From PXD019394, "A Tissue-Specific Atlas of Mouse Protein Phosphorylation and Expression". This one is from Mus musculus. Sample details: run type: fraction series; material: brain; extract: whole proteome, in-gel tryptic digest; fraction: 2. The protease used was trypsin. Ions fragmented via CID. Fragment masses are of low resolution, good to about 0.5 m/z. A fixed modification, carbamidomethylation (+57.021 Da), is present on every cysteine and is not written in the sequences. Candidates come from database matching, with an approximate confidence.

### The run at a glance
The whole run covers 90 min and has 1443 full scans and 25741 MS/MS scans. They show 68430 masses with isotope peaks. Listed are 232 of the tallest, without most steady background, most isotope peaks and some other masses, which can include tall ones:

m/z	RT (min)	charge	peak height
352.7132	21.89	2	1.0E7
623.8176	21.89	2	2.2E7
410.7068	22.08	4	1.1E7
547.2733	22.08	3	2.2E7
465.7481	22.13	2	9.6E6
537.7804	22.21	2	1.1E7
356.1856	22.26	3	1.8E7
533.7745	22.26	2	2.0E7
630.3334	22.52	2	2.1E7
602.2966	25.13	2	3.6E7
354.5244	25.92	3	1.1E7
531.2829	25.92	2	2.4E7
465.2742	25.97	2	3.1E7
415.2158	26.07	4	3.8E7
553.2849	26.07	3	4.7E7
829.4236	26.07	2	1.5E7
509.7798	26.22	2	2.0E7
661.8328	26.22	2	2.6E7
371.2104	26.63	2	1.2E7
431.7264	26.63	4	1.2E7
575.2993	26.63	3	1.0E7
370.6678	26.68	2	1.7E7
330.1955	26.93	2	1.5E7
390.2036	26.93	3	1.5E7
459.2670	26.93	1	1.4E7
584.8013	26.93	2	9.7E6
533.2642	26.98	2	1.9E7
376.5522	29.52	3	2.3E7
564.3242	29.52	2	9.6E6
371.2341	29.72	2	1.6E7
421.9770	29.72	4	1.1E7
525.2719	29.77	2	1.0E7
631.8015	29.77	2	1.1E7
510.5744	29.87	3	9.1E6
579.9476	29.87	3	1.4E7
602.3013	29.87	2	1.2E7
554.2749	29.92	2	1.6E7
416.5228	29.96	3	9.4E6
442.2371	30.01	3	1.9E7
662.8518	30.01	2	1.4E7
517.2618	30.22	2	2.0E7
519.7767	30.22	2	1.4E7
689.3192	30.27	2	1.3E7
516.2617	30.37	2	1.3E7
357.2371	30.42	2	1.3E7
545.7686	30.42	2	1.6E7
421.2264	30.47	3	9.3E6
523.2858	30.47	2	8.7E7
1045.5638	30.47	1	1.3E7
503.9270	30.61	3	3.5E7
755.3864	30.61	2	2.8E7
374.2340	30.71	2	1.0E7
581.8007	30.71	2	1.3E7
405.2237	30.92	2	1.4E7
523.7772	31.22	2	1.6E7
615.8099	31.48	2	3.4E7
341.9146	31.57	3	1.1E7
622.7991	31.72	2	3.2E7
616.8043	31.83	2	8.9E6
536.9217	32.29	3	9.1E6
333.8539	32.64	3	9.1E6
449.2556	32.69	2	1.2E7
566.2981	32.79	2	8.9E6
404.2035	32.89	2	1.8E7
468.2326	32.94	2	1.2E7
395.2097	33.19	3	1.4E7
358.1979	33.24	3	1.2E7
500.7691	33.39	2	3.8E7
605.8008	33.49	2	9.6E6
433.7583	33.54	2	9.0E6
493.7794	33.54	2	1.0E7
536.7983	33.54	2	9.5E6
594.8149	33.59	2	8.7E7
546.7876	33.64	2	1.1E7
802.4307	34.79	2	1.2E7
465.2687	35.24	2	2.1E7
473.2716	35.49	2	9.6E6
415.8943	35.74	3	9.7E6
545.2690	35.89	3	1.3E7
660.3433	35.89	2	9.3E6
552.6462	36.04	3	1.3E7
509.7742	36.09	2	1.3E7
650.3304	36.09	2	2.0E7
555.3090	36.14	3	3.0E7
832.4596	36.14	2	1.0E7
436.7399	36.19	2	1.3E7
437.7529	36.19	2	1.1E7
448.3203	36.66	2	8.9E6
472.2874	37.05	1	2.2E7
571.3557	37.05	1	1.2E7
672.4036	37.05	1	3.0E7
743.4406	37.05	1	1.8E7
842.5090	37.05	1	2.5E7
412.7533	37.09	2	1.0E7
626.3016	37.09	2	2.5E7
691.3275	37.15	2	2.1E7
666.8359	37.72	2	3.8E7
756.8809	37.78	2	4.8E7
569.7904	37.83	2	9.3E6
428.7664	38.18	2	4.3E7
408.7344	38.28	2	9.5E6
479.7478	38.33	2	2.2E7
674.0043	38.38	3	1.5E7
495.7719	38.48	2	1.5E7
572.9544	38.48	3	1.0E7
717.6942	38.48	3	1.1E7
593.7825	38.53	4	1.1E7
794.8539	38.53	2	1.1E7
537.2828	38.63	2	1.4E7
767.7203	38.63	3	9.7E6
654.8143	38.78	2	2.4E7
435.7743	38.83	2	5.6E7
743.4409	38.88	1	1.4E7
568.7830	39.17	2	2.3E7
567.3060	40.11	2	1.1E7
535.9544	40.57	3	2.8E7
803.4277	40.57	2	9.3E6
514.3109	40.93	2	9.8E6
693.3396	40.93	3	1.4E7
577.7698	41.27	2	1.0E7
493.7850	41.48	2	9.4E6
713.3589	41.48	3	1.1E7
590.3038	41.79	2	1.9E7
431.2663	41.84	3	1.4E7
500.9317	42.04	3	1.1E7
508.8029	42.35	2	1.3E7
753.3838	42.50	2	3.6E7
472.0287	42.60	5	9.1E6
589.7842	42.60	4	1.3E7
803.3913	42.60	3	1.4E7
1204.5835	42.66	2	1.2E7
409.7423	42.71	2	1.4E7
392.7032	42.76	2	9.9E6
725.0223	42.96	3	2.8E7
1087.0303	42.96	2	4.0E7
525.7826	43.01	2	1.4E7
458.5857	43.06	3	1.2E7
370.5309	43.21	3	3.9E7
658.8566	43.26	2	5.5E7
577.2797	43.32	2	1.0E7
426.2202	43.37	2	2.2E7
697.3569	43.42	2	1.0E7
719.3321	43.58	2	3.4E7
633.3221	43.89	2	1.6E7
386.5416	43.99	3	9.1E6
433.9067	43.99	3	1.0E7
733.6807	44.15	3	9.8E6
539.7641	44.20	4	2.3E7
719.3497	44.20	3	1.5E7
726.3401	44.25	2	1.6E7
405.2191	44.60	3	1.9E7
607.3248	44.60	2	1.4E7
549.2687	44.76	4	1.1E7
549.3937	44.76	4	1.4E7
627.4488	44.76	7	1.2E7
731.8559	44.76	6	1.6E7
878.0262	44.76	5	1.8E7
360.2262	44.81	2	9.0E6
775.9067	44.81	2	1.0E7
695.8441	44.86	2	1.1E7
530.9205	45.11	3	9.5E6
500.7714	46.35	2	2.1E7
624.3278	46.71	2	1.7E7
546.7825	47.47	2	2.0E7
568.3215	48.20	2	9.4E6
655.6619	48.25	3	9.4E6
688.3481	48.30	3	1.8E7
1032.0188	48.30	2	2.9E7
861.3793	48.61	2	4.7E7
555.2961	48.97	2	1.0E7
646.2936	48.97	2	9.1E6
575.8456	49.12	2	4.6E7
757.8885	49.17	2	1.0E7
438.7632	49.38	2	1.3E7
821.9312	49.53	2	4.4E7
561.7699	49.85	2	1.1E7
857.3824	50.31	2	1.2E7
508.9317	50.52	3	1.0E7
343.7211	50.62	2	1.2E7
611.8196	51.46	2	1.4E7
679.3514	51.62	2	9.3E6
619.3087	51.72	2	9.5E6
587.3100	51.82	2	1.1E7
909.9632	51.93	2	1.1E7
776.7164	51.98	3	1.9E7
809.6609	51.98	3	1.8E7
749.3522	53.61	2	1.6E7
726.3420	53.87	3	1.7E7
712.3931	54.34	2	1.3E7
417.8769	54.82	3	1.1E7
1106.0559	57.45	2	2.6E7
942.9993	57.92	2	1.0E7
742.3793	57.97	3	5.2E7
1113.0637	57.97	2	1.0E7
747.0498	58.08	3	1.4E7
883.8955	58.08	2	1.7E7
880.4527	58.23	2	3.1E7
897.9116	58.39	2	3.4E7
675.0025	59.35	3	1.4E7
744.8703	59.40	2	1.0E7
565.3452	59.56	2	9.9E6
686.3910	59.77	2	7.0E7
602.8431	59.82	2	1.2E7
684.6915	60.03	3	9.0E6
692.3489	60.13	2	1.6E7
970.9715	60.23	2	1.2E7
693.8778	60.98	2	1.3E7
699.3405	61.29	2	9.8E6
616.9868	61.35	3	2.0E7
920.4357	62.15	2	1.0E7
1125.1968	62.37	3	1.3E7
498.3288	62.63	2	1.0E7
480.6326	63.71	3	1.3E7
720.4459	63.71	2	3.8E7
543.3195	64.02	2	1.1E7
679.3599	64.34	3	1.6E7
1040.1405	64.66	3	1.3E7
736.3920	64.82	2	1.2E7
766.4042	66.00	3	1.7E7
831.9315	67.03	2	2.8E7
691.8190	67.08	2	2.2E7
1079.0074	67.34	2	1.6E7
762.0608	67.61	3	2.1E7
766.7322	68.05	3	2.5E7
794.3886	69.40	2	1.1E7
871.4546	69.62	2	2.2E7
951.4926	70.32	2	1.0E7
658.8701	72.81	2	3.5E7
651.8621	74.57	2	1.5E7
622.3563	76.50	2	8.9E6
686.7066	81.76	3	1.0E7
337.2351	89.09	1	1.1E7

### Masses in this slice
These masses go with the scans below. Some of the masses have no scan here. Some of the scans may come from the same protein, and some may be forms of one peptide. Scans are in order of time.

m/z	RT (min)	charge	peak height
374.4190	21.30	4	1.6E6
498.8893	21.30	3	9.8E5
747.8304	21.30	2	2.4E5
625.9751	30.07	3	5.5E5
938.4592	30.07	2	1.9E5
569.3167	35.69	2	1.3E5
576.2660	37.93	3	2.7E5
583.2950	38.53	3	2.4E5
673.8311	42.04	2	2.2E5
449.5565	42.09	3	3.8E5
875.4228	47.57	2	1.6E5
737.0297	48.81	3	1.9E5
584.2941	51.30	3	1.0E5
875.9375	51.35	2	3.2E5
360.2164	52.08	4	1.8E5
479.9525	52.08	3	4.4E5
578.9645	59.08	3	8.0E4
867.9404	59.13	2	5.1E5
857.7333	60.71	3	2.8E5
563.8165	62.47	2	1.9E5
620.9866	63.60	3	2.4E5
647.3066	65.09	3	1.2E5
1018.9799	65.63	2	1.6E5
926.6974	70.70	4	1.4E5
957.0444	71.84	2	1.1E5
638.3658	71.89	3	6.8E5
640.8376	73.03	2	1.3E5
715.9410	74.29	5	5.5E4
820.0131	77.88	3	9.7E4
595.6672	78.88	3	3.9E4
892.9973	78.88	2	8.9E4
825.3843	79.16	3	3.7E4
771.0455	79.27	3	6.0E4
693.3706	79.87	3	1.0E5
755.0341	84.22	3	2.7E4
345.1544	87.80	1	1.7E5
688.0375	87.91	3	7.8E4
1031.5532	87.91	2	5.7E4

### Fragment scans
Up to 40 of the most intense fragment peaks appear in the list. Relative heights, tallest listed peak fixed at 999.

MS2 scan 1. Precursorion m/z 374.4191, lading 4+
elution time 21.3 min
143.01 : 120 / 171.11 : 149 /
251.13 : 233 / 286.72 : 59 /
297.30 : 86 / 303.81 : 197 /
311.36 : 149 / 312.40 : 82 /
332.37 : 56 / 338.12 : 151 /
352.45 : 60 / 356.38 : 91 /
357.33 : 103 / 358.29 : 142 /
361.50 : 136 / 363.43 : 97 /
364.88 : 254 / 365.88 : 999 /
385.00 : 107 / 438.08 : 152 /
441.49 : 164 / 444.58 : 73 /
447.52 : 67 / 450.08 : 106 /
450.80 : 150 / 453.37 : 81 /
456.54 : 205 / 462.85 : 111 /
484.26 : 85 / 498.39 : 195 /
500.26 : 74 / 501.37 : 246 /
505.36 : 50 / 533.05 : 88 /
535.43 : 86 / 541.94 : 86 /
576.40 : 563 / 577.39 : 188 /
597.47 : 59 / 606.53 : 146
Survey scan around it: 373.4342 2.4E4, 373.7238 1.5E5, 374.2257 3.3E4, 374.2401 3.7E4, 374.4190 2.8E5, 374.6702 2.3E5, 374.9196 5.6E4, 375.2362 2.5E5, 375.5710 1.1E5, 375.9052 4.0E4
Candidate peptides:
#1 HCADHFLNSEHK	almost certain, 99%
Marked peaks: 311.36 = b5 2+ | 385.00 = b6 2+ | 438.08 = y7 2+ | 441.49 = b7 2+ | 484.26 = b4 | 498.39 = b8 2+ | 500.26 = y4 | 541.94 = b9 2+ | 606.53 = b10 2+

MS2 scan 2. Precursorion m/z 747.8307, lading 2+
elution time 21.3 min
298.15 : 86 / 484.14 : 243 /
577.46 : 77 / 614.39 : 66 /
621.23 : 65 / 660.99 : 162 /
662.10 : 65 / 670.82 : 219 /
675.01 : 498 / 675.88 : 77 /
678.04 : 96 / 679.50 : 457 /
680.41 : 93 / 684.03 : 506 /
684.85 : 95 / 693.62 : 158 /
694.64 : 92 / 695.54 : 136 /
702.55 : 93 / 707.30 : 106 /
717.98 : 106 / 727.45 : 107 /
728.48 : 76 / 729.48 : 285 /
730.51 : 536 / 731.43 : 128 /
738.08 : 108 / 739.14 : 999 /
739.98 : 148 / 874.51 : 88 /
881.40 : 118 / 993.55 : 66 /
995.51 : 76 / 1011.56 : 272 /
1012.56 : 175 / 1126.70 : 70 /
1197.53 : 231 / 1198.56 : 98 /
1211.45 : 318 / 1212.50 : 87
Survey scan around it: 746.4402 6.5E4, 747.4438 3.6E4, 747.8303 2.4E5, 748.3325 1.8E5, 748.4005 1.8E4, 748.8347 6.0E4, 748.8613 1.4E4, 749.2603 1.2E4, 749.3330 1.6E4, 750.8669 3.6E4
Candidate peptides:
#1 HCADHFLNSEHK	almost certain, 99%
Marked peaks: 298.15 = b2 | 484.14 = b4 | 614.39 = y5 | 621.23 = b5 | 675.01 = b11 2+ | 679.50 = y11 2+ | 727.45 = y6 | 739.14 = p-H2O 2+ | 874.51 = y7 | 881.40 = b7 | 993.55 = y8-H2O | 995.51 = b8 | 1011.56 = y8 | 1012.56 = y8 iso1 | 1126.70 = y9 | 1197.53 = y10 | 1198.56 = y10 iso1 | 1211.45 = b10 | 1212.50 = b10 iso1

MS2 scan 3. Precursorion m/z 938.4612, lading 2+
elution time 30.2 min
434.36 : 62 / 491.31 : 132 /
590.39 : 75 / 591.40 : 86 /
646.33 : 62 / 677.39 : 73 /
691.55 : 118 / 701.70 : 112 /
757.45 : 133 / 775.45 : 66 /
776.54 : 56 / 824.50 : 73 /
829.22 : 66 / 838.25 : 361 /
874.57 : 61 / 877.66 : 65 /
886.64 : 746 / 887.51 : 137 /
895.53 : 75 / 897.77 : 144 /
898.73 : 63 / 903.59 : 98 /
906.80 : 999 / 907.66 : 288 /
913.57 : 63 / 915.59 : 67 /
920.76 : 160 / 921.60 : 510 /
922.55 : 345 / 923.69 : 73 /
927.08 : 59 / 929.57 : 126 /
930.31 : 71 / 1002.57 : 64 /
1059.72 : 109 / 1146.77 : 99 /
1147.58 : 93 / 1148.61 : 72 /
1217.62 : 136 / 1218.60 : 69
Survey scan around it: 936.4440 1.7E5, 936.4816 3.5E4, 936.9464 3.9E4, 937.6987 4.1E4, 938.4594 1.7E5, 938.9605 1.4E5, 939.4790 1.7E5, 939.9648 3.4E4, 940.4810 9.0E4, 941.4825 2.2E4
Candidate peptides:
#1 SSQGDALASGPVETGPM[Oxidation]KK	highly likely, 90%
Marked peaks: 677.39 = y6 | 701.70 = y14 2+ | 874.57 = b10 | 929.57 = p-H2O 2+ | 1002.57 = y9 | 1059.72 = y10 | 1146.77 = y11 | 1217.62 = y12 | 1218.60 = y12 iso1

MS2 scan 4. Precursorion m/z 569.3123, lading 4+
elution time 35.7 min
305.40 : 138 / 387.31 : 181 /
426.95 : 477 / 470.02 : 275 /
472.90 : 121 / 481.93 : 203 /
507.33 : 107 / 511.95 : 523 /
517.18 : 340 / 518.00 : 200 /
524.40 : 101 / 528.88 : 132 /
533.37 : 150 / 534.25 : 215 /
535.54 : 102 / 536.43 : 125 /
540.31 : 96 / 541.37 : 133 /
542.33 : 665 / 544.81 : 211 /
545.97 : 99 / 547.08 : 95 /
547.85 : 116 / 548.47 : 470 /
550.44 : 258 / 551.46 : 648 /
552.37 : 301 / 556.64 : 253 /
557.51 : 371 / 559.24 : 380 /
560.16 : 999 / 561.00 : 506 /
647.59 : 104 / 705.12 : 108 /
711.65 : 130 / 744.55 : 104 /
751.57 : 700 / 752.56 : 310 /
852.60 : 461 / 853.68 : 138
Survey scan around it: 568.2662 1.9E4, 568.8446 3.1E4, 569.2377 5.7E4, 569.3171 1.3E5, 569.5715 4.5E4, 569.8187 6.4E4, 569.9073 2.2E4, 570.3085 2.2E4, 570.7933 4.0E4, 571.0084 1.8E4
Candidate peptides: unidentified

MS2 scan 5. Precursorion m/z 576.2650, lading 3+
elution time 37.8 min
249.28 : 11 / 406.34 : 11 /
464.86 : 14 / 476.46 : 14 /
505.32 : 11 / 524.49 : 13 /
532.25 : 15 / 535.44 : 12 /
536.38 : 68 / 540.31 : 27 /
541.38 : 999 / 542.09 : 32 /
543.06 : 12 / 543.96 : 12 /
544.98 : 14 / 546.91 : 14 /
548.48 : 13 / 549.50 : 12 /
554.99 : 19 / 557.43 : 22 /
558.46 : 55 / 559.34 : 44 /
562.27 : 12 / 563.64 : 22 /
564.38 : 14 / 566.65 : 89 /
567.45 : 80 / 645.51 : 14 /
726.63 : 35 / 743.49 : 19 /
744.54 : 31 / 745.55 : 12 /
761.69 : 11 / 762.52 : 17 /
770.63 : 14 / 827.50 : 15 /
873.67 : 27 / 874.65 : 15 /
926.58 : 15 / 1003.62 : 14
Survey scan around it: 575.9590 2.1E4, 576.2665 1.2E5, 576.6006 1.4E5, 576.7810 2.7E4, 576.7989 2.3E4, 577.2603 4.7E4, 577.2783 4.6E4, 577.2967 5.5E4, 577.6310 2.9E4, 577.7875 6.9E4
Candidate peptides:
#1 VSTDSVGCFQECLPK	about even, 60%
Marked peaks: 541.38 = y8 2+ or b10 2+

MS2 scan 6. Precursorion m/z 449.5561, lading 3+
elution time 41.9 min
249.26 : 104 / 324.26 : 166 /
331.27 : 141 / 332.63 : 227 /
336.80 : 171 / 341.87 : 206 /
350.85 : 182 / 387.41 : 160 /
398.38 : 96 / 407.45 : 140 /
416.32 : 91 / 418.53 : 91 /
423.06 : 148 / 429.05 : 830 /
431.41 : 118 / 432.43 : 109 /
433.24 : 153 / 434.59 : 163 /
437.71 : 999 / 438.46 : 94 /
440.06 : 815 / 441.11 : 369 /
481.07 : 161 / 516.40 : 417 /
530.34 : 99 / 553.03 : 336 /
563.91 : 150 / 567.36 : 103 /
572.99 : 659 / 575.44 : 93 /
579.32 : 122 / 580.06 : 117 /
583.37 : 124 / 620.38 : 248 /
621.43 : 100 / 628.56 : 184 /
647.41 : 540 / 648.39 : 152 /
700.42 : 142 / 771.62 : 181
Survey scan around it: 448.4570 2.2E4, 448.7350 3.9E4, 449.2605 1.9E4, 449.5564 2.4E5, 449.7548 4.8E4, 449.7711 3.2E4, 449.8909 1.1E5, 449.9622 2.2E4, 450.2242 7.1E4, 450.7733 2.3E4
Candidate peptides:
#1 TTCHTVMEVLR	almost certain, 99%
Marked peaks: 324.26 = y5 2+ | 341.87 = b6-H2O 2+ | 350.85 = b6 2+ | 387.41 = y3 | 407.45 = b7-H2O 2+ | 416.32 = b7 2+ or y10 3+ | 481.07 = b8 2+ | 516.40 = y4 | 530.34 = b9 2+ | 572.99 = y9 2+ | 647.41 = y5 | 648.39 = y5 iso1 | 700.42 = b6

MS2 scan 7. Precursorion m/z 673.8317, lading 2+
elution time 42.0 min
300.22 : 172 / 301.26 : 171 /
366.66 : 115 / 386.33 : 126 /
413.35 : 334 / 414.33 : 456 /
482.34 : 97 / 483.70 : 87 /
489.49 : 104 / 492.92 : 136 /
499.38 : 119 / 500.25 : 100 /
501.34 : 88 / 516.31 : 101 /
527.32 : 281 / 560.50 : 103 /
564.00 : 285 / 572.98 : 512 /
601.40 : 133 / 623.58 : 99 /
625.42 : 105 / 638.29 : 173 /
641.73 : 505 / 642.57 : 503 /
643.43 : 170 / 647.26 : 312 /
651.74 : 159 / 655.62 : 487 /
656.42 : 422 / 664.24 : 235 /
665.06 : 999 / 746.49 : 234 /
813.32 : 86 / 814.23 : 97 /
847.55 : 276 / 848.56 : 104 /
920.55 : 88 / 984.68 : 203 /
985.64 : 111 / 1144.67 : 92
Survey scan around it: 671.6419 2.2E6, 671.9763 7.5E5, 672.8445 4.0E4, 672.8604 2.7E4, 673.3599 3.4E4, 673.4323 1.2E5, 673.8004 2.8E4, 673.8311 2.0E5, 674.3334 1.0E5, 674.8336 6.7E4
The same neutral mass as scan 6, at another charge and at about the same time. Shared peaks include scan 6's y4, y5 and y9 2+.
Candidate peptides:
#1 TTCHTVMEVLR	almost certain, 99%
Marked peaks: 482.34 = b4-H2O | 492.92 = y8 2+ | 499.38 = y4-NH3 | 516.31 = y4 | 572.98 = y9 2+ | 601.40 = b5 | 623.58 = y10 2+ | 647.26 = y5 | 665.06 = p-H2O 2+ | 746.49 = y6 | 813.32 = b7-H2O | 847.55 = y7 | 848.56 = y7 iso1 | 984.68 = y8 | 985.64 = y8 iso1 | 1144.67 = y9

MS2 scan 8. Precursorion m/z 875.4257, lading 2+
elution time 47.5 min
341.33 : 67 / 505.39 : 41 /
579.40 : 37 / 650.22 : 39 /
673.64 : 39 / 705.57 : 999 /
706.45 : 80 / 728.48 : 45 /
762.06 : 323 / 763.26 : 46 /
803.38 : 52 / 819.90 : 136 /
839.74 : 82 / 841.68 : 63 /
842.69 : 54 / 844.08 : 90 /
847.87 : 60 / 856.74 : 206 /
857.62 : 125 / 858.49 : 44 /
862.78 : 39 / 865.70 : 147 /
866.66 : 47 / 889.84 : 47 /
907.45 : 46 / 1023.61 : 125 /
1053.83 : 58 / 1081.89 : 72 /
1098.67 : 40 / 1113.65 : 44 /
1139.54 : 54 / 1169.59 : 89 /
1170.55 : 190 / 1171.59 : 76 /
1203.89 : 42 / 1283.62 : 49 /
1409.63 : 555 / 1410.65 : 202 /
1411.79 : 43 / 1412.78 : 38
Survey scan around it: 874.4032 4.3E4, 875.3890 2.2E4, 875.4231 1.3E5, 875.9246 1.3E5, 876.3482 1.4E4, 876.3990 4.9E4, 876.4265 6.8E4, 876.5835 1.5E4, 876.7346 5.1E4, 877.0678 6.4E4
Candidate peptides:
#1 NLLPSSDPVVM[Oxidation]EM[Oxidation]ASK	highly likely, 90%
Marked peaks: 341.33 = b3 | 705.57 = y13 2+ | 728.48 = y6 | 762.06 = y14 2+ | 1023.61 = y9 | 1169.59 = b11 | 1409.63 = y13 | 1410.65 = y13 iso1

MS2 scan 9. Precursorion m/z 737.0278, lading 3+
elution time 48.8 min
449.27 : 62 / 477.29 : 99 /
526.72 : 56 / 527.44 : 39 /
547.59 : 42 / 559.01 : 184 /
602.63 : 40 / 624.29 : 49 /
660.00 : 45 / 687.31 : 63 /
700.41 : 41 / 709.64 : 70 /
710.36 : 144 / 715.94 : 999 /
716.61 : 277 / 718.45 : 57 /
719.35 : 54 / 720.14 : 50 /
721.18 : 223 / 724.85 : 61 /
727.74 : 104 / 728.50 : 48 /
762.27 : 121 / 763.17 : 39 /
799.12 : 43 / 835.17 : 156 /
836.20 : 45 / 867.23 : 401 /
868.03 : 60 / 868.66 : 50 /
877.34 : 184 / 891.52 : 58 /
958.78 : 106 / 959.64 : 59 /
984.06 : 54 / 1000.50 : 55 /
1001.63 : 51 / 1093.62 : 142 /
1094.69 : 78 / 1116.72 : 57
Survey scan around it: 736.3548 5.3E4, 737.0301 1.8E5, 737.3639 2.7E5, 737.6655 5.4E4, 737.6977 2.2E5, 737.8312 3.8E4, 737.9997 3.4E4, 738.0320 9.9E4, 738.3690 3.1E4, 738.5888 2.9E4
Candidate peptides:
#1 [Gln->pyro-Glu]-QLDHPLPTAHPQVTYAYM[Oxidation]K	highly likely, 90%
Marked peaks: 449.27 = a4 | 477.29 = b4 | 547.59 = b10 2+ | 559.01 = y9 2+ | 660.00 = b12 2+ | 687.31 = b6 | 709.64 = b13 2+ | 762.27 = y13 2+ | 867.23 = y15 2+ | 877.34 = b16 2+ | 891.52 = y7 | 958.78 = b17 2+ | 984.06 = y17-H2O 2+ | 1093.62 = b10 | 1094.69 = b10 iso1 | 1116.72 = y9

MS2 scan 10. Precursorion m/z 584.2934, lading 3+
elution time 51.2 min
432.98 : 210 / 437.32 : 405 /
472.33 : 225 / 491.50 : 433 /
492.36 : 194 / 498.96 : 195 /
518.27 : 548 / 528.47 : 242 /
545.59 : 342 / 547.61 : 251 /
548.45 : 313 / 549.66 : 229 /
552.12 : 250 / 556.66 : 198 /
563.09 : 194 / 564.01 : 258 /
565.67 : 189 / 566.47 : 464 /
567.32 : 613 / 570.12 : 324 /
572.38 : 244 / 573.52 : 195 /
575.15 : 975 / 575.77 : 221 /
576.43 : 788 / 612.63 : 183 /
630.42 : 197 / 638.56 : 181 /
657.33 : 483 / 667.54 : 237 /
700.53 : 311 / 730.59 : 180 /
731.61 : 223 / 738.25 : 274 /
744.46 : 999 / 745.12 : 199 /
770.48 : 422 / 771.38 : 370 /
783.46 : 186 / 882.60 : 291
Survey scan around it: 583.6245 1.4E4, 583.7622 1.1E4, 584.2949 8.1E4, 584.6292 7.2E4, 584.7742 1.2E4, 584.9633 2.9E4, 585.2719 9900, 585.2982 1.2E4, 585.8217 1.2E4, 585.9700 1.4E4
Candidate peptides:
#1 LQQPEAASGVLEYAM[Oxidation]K	highly likely, 90%
Marked peaks: 432.98 = b9-H2O 2+ | 491.50 = b10 2+ | 528.47 = y4 | 612.63 = b12 2+ | 657.33 = y5 | 667.54 = b6 | 770.48 = y6 | 882.60 = b9

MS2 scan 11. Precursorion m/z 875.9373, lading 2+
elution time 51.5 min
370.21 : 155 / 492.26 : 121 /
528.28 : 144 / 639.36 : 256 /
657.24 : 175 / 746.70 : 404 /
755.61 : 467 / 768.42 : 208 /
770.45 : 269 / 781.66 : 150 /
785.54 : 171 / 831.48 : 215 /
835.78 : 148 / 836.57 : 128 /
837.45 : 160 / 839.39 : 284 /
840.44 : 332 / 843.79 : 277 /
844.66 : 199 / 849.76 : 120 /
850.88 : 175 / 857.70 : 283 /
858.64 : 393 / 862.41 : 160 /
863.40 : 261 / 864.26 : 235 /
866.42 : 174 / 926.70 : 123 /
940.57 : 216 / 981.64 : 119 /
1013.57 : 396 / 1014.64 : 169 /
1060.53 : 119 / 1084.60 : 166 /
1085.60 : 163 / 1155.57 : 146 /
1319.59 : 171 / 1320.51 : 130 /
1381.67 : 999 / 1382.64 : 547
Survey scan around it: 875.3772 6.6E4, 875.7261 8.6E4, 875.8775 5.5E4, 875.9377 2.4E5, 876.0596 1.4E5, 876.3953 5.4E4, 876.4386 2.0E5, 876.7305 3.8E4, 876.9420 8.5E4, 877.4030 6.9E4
The same neutral mass as scan 10, at another charge and at about the same time. Recurring here: scan 10's y4, y5 and y6.
Candidate peptides:
#1 LQQPEAASGVLEYAM[Oxidation]K	almost certain, 99%
Marked peaks: 370.21 = b3 | 528.28 = y4 | 639.36 = a6 or y5-H2O | 657.24 = y5 | 755.61 = y14 2+ | 770.45 = y6 | 981.64 = b10 | 1013.57 = y9 | 1014.64 = y9 iso1 | 1084.60 = y10 | 1155.57 = y11 | 1381.67 = y13 | 1382.64 = y13 iso1

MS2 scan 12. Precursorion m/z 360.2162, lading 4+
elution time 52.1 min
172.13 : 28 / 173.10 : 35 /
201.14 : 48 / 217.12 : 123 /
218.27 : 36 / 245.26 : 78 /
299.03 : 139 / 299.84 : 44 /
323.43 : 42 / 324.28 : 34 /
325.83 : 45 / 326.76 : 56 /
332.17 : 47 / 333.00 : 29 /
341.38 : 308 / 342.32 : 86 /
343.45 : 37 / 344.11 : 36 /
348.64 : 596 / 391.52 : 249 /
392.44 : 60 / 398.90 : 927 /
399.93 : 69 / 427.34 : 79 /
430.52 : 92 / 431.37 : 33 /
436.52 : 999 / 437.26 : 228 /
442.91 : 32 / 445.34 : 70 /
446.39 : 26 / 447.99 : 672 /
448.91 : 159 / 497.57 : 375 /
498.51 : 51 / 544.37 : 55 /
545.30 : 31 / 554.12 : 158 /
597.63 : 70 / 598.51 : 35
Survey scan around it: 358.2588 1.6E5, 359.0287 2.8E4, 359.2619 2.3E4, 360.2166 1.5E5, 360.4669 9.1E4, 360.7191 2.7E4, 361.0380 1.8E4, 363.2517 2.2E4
Candidate peptides:
#1 MLSLVLMHKPLR	almost certain, 99%
Marked peaks: 217.12 = a2 | 245.26 = b2 | 299.03 = y7 3+ | 332.17 = b3 | 391.52 = y6 2+ | 398.90 = y10 3+ | 427.34 = b4-H2O | 430.52 = y11-H2O 3+ | 436.52 = y11 3+ | 445.34 = b4 | 446.39 = b4 iso1 | 447.99 = y7 2+ | 497.57 = y8 2+ | 544.37 = b5 | 554.12 = y9 2+ | 597.63 = y10 2+

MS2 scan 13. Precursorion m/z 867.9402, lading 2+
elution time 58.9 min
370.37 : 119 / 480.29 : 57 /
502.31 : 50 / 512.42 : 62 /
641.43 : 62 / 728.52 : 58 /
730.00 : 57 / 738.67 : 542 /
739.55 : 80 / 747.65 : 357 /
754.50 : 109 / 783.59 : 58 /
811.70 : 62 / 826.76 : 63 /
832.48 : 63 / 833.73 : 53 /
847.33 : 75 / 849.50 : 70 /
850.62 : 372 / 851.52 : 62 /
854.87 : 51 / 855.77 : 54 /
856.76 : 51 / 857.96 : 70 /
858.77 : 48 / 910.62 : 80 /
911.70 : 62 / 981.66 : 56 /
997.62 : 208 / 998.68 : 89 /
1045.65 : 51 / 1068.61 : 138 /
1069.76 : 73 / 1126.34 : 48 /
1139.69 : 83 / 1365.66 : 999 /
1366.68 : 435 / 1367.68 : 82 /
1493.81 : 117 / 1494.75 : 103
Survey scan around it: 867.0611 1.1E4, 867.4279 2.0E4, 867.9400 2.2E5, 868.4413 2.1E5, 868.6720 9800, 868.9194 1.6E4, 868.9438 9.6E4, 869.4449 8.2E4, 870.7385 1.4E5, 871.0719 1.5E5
Relative to scan 10, the neutral mass is about 15.99 Da lighter. Moved by the same mass: scan 10's y4 to 512.42, y5 to 641.43, y6 to 754.50.
Candidate peptides:
#1 LQQPEAASGVLEYAMK	almost certain, 99%
Marked peaks: 370.37 = b3 | 512.42 = y4 | 641.43 = y5 | 738.67 = b7 or y14-H2O 2+ | 747.65 = y14 2+ | 754.50 = y6 | 811.70 = y15 2+ | 910.62 = y8 | 981.66 = b10 | 997.62 = y9 | 998.68 = y9 iso1 | 1068.61 = y10 | 1069.76 = y10 iso1 | 1139.69 = y11 | 1365.66 = y13 | 1366.68 = y13 iso1 | 1493.81 = y14 | 1494.75 = y14 iso1

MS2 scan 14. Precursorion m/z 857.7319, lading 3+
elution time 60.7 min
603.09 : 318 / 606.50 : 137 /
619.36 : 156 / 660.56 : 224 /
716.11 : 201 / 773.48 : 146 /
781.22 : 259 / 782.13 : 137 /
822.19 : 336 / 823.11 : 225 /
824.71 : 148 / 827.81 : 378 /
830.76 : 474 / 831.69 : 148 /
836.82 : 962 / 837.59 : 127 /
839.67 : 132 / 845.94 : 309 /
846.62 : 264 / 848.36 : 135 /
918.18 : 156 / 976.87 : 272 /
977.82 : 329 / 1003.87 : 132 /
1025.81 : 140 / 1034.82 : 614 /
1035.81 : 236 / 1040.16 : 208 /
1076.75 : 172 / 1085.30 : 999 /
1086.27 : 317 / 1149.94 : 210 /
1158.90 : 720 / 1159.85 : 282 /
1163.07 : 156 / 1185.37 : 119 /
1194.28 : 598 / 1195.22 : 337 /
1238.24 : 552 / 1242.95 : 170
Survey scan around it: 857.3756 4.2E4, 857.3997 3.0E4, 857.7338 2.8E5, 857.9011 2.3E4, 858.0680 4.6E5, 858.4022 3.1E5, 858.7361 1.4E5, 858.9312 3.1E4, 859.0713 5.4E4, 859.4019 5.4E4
Candidate peptides:
#1 PSAFTDTQYLQDTM[Oxidation]NHVLSCVK	almost certain, 99%
Marked peaks: 603.09 = y10 2+ | 606.50 = y5 | 619.36 = b6 | 660.56 = y11 2+ | 781.22 = y13 2+ | 848.36 = b8 | 976.87 = y16 2+ | 1034.82 = y17 2+ | 1040.16 = b18 2+ | 1085.30 = y18 2+ | 1158.90 = y19 2+ | 1194.28 = y20 2+

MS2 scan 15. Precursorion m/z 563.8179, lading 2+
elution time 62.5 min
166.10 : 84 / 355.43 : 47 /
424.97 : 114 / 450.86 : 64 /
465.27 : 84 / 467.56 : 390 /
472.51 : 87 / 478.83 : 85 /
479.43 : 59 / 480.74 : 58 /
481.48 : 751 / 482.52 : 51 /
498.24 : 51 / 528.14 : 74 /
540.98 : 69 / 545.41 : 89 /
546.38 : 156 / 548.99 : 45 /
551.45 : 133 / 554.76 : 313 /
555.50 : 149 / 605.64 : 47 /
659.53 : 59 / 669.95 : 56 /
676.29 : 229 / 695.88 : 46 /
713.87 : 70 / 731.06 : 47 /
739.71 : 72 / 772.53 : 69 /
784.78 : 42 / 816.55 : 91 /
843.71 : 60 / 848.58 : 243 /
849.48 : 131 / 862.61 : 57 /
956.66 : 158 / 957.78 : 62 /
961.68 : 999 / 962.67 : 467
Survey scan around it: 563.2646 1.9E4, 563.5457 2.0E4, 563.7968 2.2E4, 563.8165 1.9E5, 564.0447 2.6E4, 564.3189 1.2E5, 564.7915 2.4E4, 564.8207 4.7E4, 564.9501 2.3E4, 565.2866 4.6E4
Candidate peptides:
#1 AVLALHQDLF	almost certain, 99%
Marked peaks: 166.10 = y1 | 355.43 = b4 | 424.97 = b8 2+ | 472.51 = b9-H2O 2+ | 478.83 = y8 2+ | 481.48 = b9 2+ | 554.76 = p-H2O 2+ | 605.64 = b6 | 659.53 = y5 | 772.53 = y6 | 848.58 = b8 | 849.48 = b8 iso1 | 956.66 = y8 | 957.78 = y8 iso1 | 961.68 = b9 | 962.67 = b9 iso1

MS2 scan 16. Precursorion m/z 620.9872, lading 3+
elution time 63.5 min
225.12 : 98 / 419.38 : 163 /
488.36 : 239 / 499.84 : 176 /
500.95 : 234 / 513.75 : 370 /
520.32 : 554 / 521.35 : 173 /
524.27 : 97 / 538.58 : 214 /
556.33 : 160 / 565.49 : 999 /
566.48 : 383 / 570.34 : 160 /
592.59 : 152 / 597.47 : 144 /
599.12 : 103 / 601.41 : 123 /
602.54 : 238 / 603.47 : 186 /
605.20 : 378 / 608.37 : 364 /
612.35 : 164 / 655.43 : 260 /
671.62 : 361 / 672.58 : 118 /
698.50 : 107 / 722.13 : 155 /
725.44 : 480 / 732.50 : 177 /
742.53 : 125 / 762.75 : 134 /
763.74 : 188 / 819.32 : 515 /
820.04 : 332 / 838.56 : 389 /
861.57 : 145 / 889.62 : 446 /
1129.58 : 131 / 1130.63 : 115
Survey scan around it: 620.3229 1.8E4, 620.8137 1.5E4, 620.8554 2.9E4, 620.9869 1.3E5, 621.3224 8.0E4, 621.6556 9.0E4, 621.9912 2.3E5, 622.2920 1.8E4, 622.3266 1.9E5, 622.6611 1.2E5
Candidate peptides:
#1 SHIRPYMDEIVTLMR	almost certain, 99%
Marked peaks: 225.12 = b2 | 419.38 = y3 | 500.95 = b8 2+ | 520.32 = y4 | 521.35 = y4 iso1 | 556.33 = b9-H2O 2+ | 565.49 = b9 2+ | 601.41 = y5-H2O | 671.62 = b11 2+ | 722.13 = b12 2+ | 732.50 = y6 | 762.75 = y12 2+ | 819.32 = y13 2+ | 861.57 = y7 | 1129.58 = b9 | 1130.63 = b9 iso1

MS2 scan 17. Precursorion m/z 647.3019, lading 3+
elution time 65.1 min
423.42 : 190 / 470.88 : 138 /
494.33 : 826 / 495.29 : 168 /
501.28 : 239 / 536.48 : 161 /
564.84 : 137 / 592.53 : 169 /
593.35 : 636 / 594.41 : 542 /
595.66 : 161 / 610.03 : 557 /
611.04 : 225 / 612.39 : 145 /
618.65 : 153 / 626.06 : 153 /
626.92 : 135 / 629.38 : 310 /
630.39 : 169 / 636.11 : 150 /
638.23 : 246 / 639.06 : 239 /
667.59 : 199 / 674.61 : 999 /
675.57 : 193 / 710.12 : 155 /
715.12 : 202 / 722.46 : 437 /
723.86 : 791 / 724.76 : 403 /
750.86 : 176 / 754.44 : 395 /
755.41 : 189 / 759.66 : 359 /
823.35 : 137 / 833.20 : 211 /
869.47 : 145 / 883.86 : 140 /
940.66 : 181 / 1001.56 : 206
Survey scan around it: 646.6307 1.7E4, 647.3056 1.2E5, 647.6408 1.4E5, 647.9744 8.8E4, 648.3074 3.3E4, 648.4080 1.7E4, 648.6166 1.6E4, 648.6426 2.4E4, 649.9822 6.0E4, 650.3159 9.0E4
Candidate peptides:
#1 ILHIDFGDCFEVAM[Oxidation]TR	highly likely, 90%
Marked peaks: 423.42 = y3 | 494.33 = y4 | 495.29 = y4 iso1 | 536.48 = b9 2+ | 592.53 = b5 or y10-H2O 2+ | 593.35 = y5 | 610.03 = b10 2+ or y15 3+ | 674.61 = b11 2+ | 715.12 = b12-H2O 2+ | 722.46 = y6 | 723.86 = b12 2+ | 759.66 = b13 2+ | 833.20 = b14 2+ | 869.47 = y7

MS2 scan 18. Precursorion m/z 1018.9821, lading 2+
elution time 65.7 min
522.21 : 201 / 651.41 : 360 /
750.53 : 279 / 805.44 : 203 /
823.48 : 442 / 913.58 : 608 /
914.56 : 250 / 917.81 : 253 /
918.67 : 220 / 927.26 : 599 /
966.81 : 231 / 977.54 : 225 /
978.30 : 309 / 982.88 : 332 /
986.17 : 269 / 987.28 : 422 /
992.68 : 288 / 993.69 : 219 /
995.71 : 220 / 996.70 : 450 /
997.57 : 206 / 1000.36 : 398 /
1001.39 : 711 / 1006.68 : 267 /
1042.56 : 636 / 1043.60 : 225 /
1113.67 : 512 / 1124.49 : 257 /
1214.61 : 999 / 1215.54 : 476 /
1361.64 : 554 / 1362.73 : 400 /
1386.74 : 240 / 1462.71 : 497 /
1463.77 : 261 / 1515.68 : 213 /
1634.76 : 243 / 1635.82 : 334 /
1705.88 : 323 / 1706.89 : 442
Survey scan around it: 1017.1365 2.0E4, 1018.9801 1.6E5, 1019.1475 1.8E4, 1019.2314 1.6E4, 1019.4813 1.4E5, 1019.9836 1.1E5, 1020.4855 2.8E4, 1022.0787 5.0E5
Candidate peptides:
#1 LAM[Oxidation]AGDTFTAEYVEFEVK	almost certain, 99%
Marked peaks: 522.21 = y4 | 651.41 = y5 | 750.53 = y6 | 805.44 = b8-H2O | 823.48 = b8 | 913.58 = y7 | 914.56 = y7 iso1 | 927.26 = y16 2+ | 977.54 = b10-H2O | 995.71 = b10 | 1042.56 = y8 | 1043.60 = y8 iso1 | 1113.67 = y9 | 1124.49 = b11 | 1214.61 = y10 | 1215.54 = y10 iso1 | 1361.64 = y11 | 1362.73 = y11 iso1 | 1386.74 = b13 | 1462.71 = y12 | 1463.77 = y12 iso1 | 1515.68 = b14 | 1634.76 = y14 | 1705.88 = y15

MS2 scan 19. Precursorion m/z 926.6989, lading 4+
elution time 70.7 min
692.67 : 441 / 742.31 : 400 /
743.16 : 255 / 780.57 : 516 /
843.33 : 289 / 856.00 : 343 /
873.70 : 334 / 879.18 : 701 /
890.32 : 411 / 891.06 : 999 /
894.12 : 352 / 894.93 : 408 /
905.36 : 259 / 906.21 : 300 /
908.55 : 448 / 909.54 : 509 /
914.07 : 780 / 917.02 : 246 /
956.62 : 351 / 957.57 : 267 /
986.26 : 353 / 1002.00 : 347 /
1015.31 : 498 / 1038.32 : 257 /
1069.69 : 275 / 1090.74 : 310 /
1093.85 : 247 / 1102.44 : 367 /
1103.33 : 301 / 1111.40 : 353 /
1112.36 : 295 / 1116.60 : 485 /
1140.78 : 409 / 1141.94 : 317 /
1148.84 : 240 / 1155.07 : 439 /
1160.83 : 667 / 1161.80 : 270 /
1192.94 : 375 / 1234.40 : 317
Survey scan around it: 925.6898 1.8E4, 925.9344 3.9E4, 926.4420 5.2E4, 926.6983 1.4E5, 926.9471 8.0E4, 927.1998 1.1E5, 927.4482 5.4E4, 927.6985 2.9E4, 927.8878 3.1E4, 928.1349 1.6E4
Candidate peptides:
#1 KIDAFQHMQHFVQTMQQQAQHAIATEDQQHK via the M+1 peak	about even, 55%
Marked peaks: 956.62 = y8 | 957.57 = y8 iso1 | 986.26 = b16 2+ | 1069.69 = y9 | 1111.40 = y19 2+ | 1160.83 = y20 2+ | 1234.40 = y21 2+

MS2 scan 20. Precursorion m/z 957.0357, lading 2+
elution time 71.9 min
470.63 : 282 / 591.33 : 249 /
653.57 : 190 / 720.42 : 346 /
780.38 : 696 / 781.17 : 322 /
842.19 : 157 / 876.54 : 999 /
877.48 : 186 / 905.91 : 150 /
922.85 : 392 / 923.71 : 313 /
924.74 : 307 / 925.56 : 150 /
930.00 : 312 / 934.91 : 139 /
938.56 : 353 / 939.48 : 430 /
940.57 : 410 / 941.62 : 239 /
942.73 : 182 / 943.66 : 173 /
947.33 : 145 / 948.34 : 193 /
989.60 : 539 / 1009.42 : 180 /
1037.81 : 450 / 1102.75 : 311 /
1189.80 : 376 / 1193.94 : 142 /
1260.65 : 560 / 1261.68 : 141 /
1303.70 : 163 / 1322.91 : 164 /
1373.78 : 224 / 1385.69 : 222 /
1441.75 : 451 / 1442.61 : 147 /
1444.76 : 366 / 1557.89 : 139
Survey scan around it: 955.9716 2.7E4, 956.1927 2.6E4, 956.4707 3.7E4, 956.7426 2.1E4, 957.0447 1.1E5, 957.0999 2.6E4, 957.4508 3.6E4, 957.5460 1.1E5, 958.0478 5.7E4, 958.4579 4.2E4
Candidate peptides:
#1 KGGILAIASLIGVEGGNSTR	highly likely, 90%
Marked peaks: 591.33 = y6 | 653.57 = b7 | 720.42 = y7 | 876.54 = y9 | 877.48 = y9 iso1 | 948.34 = p-H2O 2+ | 989.60 = y10 | 1037.81 = b11 | 1102.75 = y11 | 1189.80 = y12 | 1193.94 = b13 | 1260.65 = y13 | 1261.68 = y13 iso1 | 1322.91 = b14 | 1373.78 = y14 | 1444.76 = y15 | 1557.89 = y16

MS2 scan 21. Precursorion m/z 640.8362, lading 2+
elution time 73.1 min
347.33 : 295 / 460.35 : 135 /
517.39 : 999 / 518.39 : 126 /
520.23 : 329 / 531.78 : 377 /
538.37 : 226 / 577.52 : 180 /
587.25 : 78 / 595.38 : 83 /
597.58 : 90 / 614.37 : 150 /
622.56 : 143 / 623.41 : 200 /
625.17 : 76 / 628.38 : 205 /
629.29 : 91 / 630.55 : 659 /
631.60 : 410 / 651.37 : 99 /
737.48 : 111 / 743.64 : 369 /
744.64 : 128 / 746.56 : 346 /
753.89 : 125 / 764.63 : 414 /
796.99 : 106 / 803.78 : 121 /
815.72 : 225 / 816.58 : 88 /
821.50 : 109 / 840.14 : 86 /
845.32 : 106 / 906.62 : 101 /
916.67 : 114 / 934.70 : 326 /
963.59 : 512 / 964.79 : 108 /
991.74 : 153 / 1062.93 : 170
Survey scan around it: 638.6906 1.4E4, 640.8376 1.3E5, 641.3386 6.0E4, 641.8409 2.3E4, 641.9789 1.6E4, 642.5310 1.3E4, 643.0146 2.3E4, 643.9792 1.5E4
Candidate peptides:
#1 SMVGYILGLGDR	almost certain, 99%
Marked peaks: 347.33 = y3 | 460.35 = y4 | 517.39 = y5 | 518.39 = y5 iso1 | 531.78 = y10 2+ | 538.37 = b5 | 597.58 = y11 2+ | 630.55 = y6 | 651.37 = b6 | 743.64 = y7 | 744.64 = y7 iso1 | 746.56 = b7-H2O | 764.63 = b7 | 821.50 = b8 | 906.62 = y8 | 916.67 = b9-H2O | 934.70 = b9 | 963.59 = y9 | 964.79 = y9 iso1 | 991.74 = b10

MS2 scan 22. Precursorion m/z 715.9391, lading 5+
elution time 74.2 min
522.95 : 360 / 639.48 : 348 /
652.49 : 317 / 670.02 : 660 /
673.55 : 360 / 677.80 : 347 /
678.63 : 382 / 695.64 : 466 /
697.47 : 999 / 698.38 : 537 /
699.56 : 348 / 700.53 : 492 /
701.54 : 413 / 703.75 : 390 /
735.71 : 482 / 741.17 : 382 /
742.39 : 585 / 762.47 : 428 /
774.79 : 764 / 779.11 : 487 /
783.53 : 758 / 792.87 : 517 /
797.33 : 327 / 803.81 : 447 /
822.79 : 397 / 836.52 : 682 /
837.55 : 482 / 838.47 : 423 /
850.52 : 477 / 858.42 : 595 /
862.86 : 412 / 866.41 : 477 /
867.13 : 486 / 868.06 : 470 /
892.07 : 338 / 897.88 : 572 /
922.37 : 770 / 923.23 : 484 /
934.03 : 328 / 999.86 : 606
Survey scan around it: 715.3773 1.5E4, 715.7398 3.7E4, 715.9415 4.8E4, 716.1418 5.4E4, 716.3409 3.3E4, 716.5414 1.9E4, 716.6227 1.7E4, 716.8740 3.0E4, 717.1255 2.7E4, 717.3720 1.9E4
Candidate peptides:
#1 IDAFQHMQHFVQ[Deamidated]TMQQQAQHAIATEDQQHK	less likely, 30%
#2 IDAFQHMQ[Deamidated]HFVQTMQQQAQHAIATEDQQHK	less likely, 5%
#3 IDAFQ[Deamidated]HMQHFVQTMQQQAQHAIATEDQQHK	less likely, 5%
The doubt is over which residue is modified.
Marked peaks (best match): 867.13 = y15 2+ | 922.37 = b15 2+

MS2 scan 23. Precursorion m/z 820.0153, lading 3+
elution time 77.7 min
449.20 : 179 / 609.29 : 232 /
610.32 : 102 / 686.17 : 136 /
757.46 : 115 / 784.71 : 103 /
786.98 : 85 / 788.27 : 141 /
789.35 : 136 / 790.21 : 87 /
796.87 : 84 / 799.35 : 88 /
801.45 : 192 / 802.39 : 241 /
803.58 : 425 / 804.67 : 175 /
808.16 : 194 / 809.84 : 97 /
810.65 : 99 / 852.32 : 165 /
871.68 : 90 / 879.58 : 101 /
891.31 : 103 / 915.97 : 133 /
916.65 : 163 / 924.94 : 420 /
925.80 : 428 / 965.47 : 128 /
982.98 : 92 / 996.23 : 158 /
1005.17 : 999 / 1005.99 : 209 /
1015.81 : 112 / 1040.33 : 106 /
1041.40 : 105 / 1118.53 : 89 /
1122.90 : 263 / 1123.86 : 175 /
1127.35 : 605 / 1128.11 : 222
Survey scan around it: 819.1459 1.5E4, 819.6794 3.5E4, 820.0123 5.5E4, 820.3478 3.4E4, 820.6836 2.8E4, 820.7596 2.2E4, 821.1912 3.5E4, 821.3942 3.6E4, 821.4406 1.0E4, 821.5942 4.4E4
Candidate peptides:
#1 QATSHENLCQCYIGWCPFW via the M+1 peak	highly likely, 90%
Marked peaks: 449.20 = y3 | 609.29 = y4 | 610.32 = y4 iso1 | 803.58 = b13 2+ | 852.32 = y6 | 915.97 = b15-H2O 2+ | 924.94 = b15 2+ | 965.47 = y7 | 1005.17 = b16 2+ | 1127.35 = b18 2+

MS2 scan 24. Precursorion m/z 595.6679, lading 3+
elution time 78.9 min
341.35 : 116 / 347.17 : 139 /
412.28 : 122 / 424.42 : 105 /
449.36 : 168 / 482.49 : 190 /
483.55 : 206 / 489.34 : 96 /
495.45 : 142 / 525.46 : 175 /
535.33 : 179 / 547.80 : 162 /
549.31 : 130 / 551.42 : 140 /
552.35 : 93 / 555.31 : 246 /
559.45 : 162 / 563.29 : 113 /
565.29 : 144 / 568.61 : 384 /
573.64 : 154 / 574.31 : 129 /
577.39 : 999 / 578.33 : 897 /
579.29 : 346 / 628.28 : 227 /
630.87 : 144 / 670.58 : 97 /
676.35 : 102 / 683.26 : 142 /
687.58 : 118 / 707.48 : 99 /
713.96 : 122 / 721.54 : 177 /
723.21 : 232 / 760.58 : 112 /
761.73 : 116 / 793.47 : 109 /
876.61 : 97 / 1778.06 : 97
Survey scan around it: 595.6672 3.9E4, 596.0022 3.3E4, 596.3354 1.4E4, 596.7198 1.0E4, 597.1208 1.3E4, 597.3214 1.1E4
Candidate peptides:
#1 GGILAIASLIGVEGGNSTR	highly likely, 90%
Marked peaks: 341.35 = b4 | 412.28 = b5 | 495.45 = y10 2+ | 525.46 = b6 | 574.31 = y6-NH3 | 630.87 = y13 2+ | 683.26 = b8 | 687.58 = y14 2+ | 713.96 = y15-H2O 2+ | 723.21 = y15 2+ | 876.61 = y9

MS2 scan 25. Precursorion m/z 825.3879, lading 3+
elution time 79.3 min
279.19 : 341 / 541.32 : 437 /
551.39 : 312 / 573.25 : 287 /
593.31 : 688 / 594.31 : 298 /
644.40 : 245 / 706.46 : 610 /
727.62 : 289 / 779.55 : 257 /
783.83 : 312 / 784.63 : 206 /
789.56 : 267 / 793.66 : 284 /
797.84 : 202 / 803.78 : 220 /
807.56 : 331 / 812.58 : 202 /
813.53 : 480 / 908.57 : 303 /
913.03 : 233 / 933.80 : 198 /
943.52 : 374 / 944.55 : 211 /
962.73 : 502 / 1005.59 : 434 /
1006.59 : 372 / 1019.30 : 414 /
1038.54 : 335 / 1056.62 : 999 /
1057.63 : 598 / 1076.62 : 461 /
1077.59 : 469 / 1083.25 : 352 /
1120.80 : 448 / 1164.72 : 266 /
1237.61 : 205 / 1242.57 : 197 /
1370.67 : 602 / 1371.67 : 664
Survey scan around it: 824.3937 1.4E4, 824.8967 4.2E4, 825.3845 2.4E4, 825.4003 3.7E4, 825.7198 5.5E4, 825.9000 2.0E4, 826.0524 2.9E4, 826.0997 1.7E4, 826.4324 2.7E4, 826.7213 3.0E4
Candidate peptides:
#1 AYGAMVSCHM[Oxidation]LSELEEVIQYK	more likely than not, 65%
#2 AYGAM[Oxidation]VSCHMLSELEEVIQYK	less likely, 35%
The doubt is over which residue is modified.
Marked peaks (best match): 551.39 = y4 | 593.31 = b6 | 594.31 = b6 iso1 | 727.62 = b13 2+ | 779.55 = y6 | 783.83 = b14 2+ | 908.57 = y7 | 913.03 = b16 2+ | 962.73 = b17 2+ | 1019.30 = b18 2+ | 1056.62 = y17 2+ | 1083.25 = b19 2+ | 1120.80 = y19 2+ | 1164.72 = b20 2+ | 1237.61 = b11 or y10

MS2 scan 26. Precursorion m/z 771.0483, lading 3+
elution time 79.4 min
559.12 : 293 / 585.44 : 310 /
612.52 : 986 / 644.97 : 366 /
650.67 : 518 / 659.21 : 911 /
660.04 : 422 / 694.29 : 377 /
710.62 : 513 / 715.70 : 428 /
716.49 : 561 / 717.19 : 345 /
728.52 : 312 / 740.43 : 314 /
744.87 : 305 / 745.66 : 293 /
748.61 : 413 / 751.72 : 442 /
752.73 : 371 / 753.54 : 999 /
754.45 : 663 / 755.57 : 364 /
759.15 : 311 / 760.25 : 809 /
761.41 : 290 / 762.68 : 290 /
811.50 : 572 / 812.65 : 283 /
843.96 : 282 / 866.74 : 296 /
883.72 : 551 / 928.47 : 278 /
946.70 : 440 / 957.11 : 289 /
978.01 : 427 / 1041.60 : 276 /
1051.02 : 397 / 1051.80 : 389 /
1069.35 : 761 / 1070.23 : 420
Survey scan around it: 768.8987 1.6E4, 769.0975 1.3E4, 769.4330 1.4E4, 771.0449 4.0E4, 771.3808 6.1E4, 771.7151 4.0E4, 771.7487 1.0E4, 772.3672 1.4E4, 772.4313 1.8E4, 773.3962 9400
Candidate peptides: no peptide assigned

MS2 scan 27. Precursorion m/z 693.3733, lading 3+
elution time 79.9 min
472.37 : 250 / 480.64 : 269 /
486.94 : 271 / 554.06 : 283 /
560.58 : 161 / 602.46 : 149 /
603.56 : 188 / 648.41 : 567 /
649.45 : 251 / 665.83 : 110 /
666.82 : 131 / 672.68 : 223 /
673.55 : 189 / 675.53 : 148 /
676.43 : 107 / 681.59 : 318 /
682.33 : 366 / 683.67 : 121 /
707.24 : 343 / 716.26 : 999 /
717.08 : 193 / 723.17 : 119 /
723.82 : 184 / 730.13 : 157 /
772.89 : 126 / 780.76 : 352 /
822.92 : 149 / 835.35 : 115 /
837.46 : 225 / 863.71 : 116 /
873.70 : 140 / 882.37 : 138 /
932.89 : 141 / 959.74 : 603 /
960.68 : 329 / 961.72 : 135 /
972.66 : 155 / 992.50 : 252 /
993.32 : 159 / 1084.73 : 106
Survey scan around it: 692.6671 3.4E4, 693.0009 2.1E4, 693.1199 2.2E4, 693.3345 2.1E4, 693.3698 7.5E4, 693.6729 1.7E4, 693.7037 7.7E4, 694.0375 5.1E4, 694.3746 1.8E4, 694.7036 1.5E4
Candidate peptides:
#1 CVQFLPQVM[Oxidation]PTFLNVIR	highly likely, 90%
Marked peaks: 480.64 = y8 2+ | 486.94 = b8 2+ | 554.06 = y9 2+ | 560.58 = b9 2+ | 603.56 = y10 2+ | 648.41 = b5 | 649.45 = b5 iso1 | 716.26 = y12 2+ | 772.89 = y13 2+ | 780.76 = b13-H2O 2+ | 873.70 = b7 | 959.74 = y8 or y16 2+ | 972.66 = b8

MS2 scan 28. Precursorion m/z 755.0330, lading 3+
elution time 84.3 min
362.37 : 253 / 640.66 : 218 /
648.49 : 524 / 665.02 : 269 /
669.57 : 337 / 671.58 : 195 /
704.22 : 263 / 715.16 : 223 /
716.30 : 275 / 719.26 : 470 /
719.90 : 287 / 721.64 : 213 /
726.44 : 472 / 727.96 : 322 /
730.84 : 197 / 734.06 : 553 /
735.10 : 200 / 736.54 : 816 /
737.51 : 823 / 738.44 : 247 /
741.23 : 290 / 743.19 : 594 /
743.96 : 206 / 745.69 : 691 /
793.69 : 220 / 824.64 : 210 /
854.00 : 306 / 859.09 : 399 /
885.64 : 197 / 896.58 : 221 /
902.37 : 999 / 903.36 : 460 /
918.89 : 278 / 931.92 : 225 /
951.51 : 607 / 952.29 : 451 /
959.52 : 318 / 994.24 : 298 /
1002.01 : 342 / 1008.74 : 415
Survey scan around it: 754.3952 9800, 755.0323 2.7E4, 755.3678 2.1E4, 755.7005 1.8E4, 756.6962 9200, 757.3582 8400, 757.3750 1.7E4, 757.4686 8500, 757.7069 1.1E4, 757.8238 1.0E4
Candidate peptides: no reliable match

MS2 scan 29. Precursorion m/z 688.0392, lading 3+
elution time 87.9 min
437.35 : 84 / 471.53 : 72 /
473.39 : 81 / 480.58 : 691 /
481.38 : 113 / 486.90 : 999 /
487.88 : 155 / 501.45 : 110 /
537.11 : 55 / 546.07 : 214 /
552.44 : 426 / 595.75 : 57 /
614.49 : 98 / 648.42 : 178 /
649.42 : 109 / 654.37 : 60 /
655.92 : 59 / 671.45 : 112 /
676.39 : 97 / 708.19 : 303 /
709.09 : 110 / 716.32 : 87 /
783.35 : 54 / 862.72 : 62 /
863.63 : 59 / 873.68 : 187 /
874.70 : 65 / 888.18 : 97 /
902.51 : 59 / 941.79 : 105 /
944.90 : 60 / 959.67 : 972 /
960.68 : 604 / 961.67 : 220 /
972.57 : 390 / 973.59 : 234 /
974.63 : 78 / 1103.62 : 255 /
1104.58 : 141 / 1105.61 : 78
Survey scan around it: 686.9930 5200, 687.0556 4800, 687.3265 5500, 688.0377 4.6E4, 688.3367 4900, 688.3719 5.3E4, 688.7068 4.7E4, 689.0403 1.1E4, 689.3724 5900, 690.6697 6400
Compared with scan 27, the neutral mass is about 16.00 Da lighter. The peaks in common include scan 27's b5, b8, b8 2+ and y8 2+. Moved by the same mass, divided by the ion's charge: that scan's b9 2+ to 552.44, y9 2+ to 546.07, y10 2+ to 595.75, y12 2+ to 708.19.
Candidate peptides:
#1 CVQFLPQVMPTFLNVIR	highly likely, 90%
Marked peaks: 437.35 = b7 2+ | 471.53 = y8-H2O 2+ | 480.58 = y8 2+ | 486.90 = b8 2+ | 501.45 = y4 | 537.11 = y9-H2O 2+ | 546.07 = y9 2+ | 552.44 = b9 2+ | 595.75 = y10 2+ | 614.49 = y5 | 648.42 = b5 | 708.19 = y12 2+ | 862.72 = y7 | 888.18 = b15 2+ | 959.67 = y8 | 960.68 = y8 iso1 | 972.57 = b8 | 973.59 = b8 iso1 | 1103.62 = b9 | 1104.58 = b9 iso1

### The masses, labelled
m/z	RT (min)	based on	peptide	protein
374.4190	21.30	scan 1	HCADHFLNSEHK	Mtor
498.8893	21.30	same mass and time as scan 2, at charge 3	HCADHFLNSEHK	Mtor
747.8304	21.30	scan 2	HCADHFLNSEHK	Mtor
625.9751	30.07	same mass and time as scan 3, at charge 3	SSQGDALASGPVETGPM[Oxidation]KK	Mtor
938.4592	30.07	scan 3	SSQGDALASGPVETGPM[Oxidation]KK	Mtor
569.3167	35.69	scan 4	unassigned	-
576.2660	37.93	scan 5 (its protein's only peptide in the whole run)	VSTDSVGCFQECLPK (uncertain)	Uncharacterized protein (Q8C2Z4), if the peptide is right (rests on one peptide)
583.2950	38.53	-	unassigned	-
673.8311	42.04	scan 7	TTCHTVMEVLR	Mtor
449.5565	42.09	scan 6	TTCHTVMEVLR	Mtor
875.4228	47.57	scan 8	NLLPSSDPVVM[Oxidation]EM[Oxidation]ASK	Mtor
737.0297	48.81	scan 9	[Gln->pyro-Glu]-QLDHPLPTAHPQVTYAYM[Oxidation]K	Mtor
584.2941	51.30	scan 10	LQQPEAASGVLEYAM[Oxidation]K	Mtor
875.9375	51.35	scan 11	LQQPEAASGVLEYAM[Oxidation]K	Mtor
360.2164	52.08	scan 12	MLSLVLMHKPLR	Mtor
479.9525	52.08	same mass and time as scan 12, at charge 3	MLSLVLMHKPLR	Mtor
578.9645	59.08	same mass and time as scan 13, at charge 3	LQQPEAASGVLEYAMK	Mtor
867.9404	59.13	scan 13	LQQPEAASGVLEYAMK	Mtor
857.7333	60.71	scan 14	PSAFTDTQYLQDTM[Oxidation]NHVLSCVK	Mtor
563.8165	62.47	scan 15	AVLALHQDLF	Mtor
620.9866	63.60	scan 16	SHIRPYMDEIVTLMR	Mtor
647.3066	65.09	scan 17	ILHIDFGDCFEVAM[Oxidation]TR	Mtor
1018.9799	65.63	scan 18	LAM[Oxidation]AGDTFTAEYVEFEVK	Mtor
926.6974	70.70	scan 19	KIDAFQHMQHFVQTMQQQAQHAIATEDQQHK via the M+1 peak (uncertain)	Mtor, if the peptide is right
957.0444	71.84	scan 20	KGGILAIASLIGVEGGNSTR	Mtor
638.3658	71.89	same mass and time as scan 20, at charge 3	KGGILAIASLIGVEGGNSTR	Mtor
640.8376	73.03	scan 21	SMVGYILGLGDR	Mtor (or a close relative)
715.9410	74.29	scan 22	IDAFQHMQHFVQ[Deamidated]TMQQQAQHAIATEDQQHK (only a guess)	Mtor, if the peptide is right
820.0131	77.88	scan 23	QATSHENLCQCYIGWCPFW via the M+1 peak	Mtor
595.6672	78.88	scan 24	GGILAIASLIGVEGGNSTR	Mtor
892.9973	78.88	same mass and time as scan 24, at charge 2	GGILAIASLIGVEGGNSTR	Mtor
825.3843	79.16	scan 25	AYGAMVSCHM[Oxidation]LSELEEVIQYK (site uncertain)	Mtor
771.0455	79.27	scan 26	unassigned	-
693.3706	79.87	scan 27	CVQFLPQVM[Oxidation]PTFLNVIR	Mtor
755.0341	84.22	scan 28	unassigned	-
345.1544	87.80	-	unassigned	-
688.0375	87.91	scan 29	CVQFLPQVMPTFLNVIR	Mtor
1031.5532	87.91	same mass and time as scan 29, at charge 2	CVQFLPQVMPTFLNVIR	Mtor

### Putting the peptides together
- Scans 1, 2, 3, 6, 7, 8, 9, 10, 11, 12, 13, 14, 15, 16, 17, 18, 20, 21, 23, 24, 25, 27 and 29: 18 peptides of Serine/threonine-protein kinase mTOR (Mtor, Q9JLN9). These scans cover residues 84-103, 113-128, 133-150, 404-425, 542-553, 605-616, 986-1002, 1025-1039, 1239-1257, 1423-1438, 1548-1557, 1586-1606, 1684-1702, 2328-2339, 2353-2368, 2398-2408 and 2531-2549 of its 2549 residues. 1 of the peptides could also come from a close relative. Scans 19 and 22 may belong here too.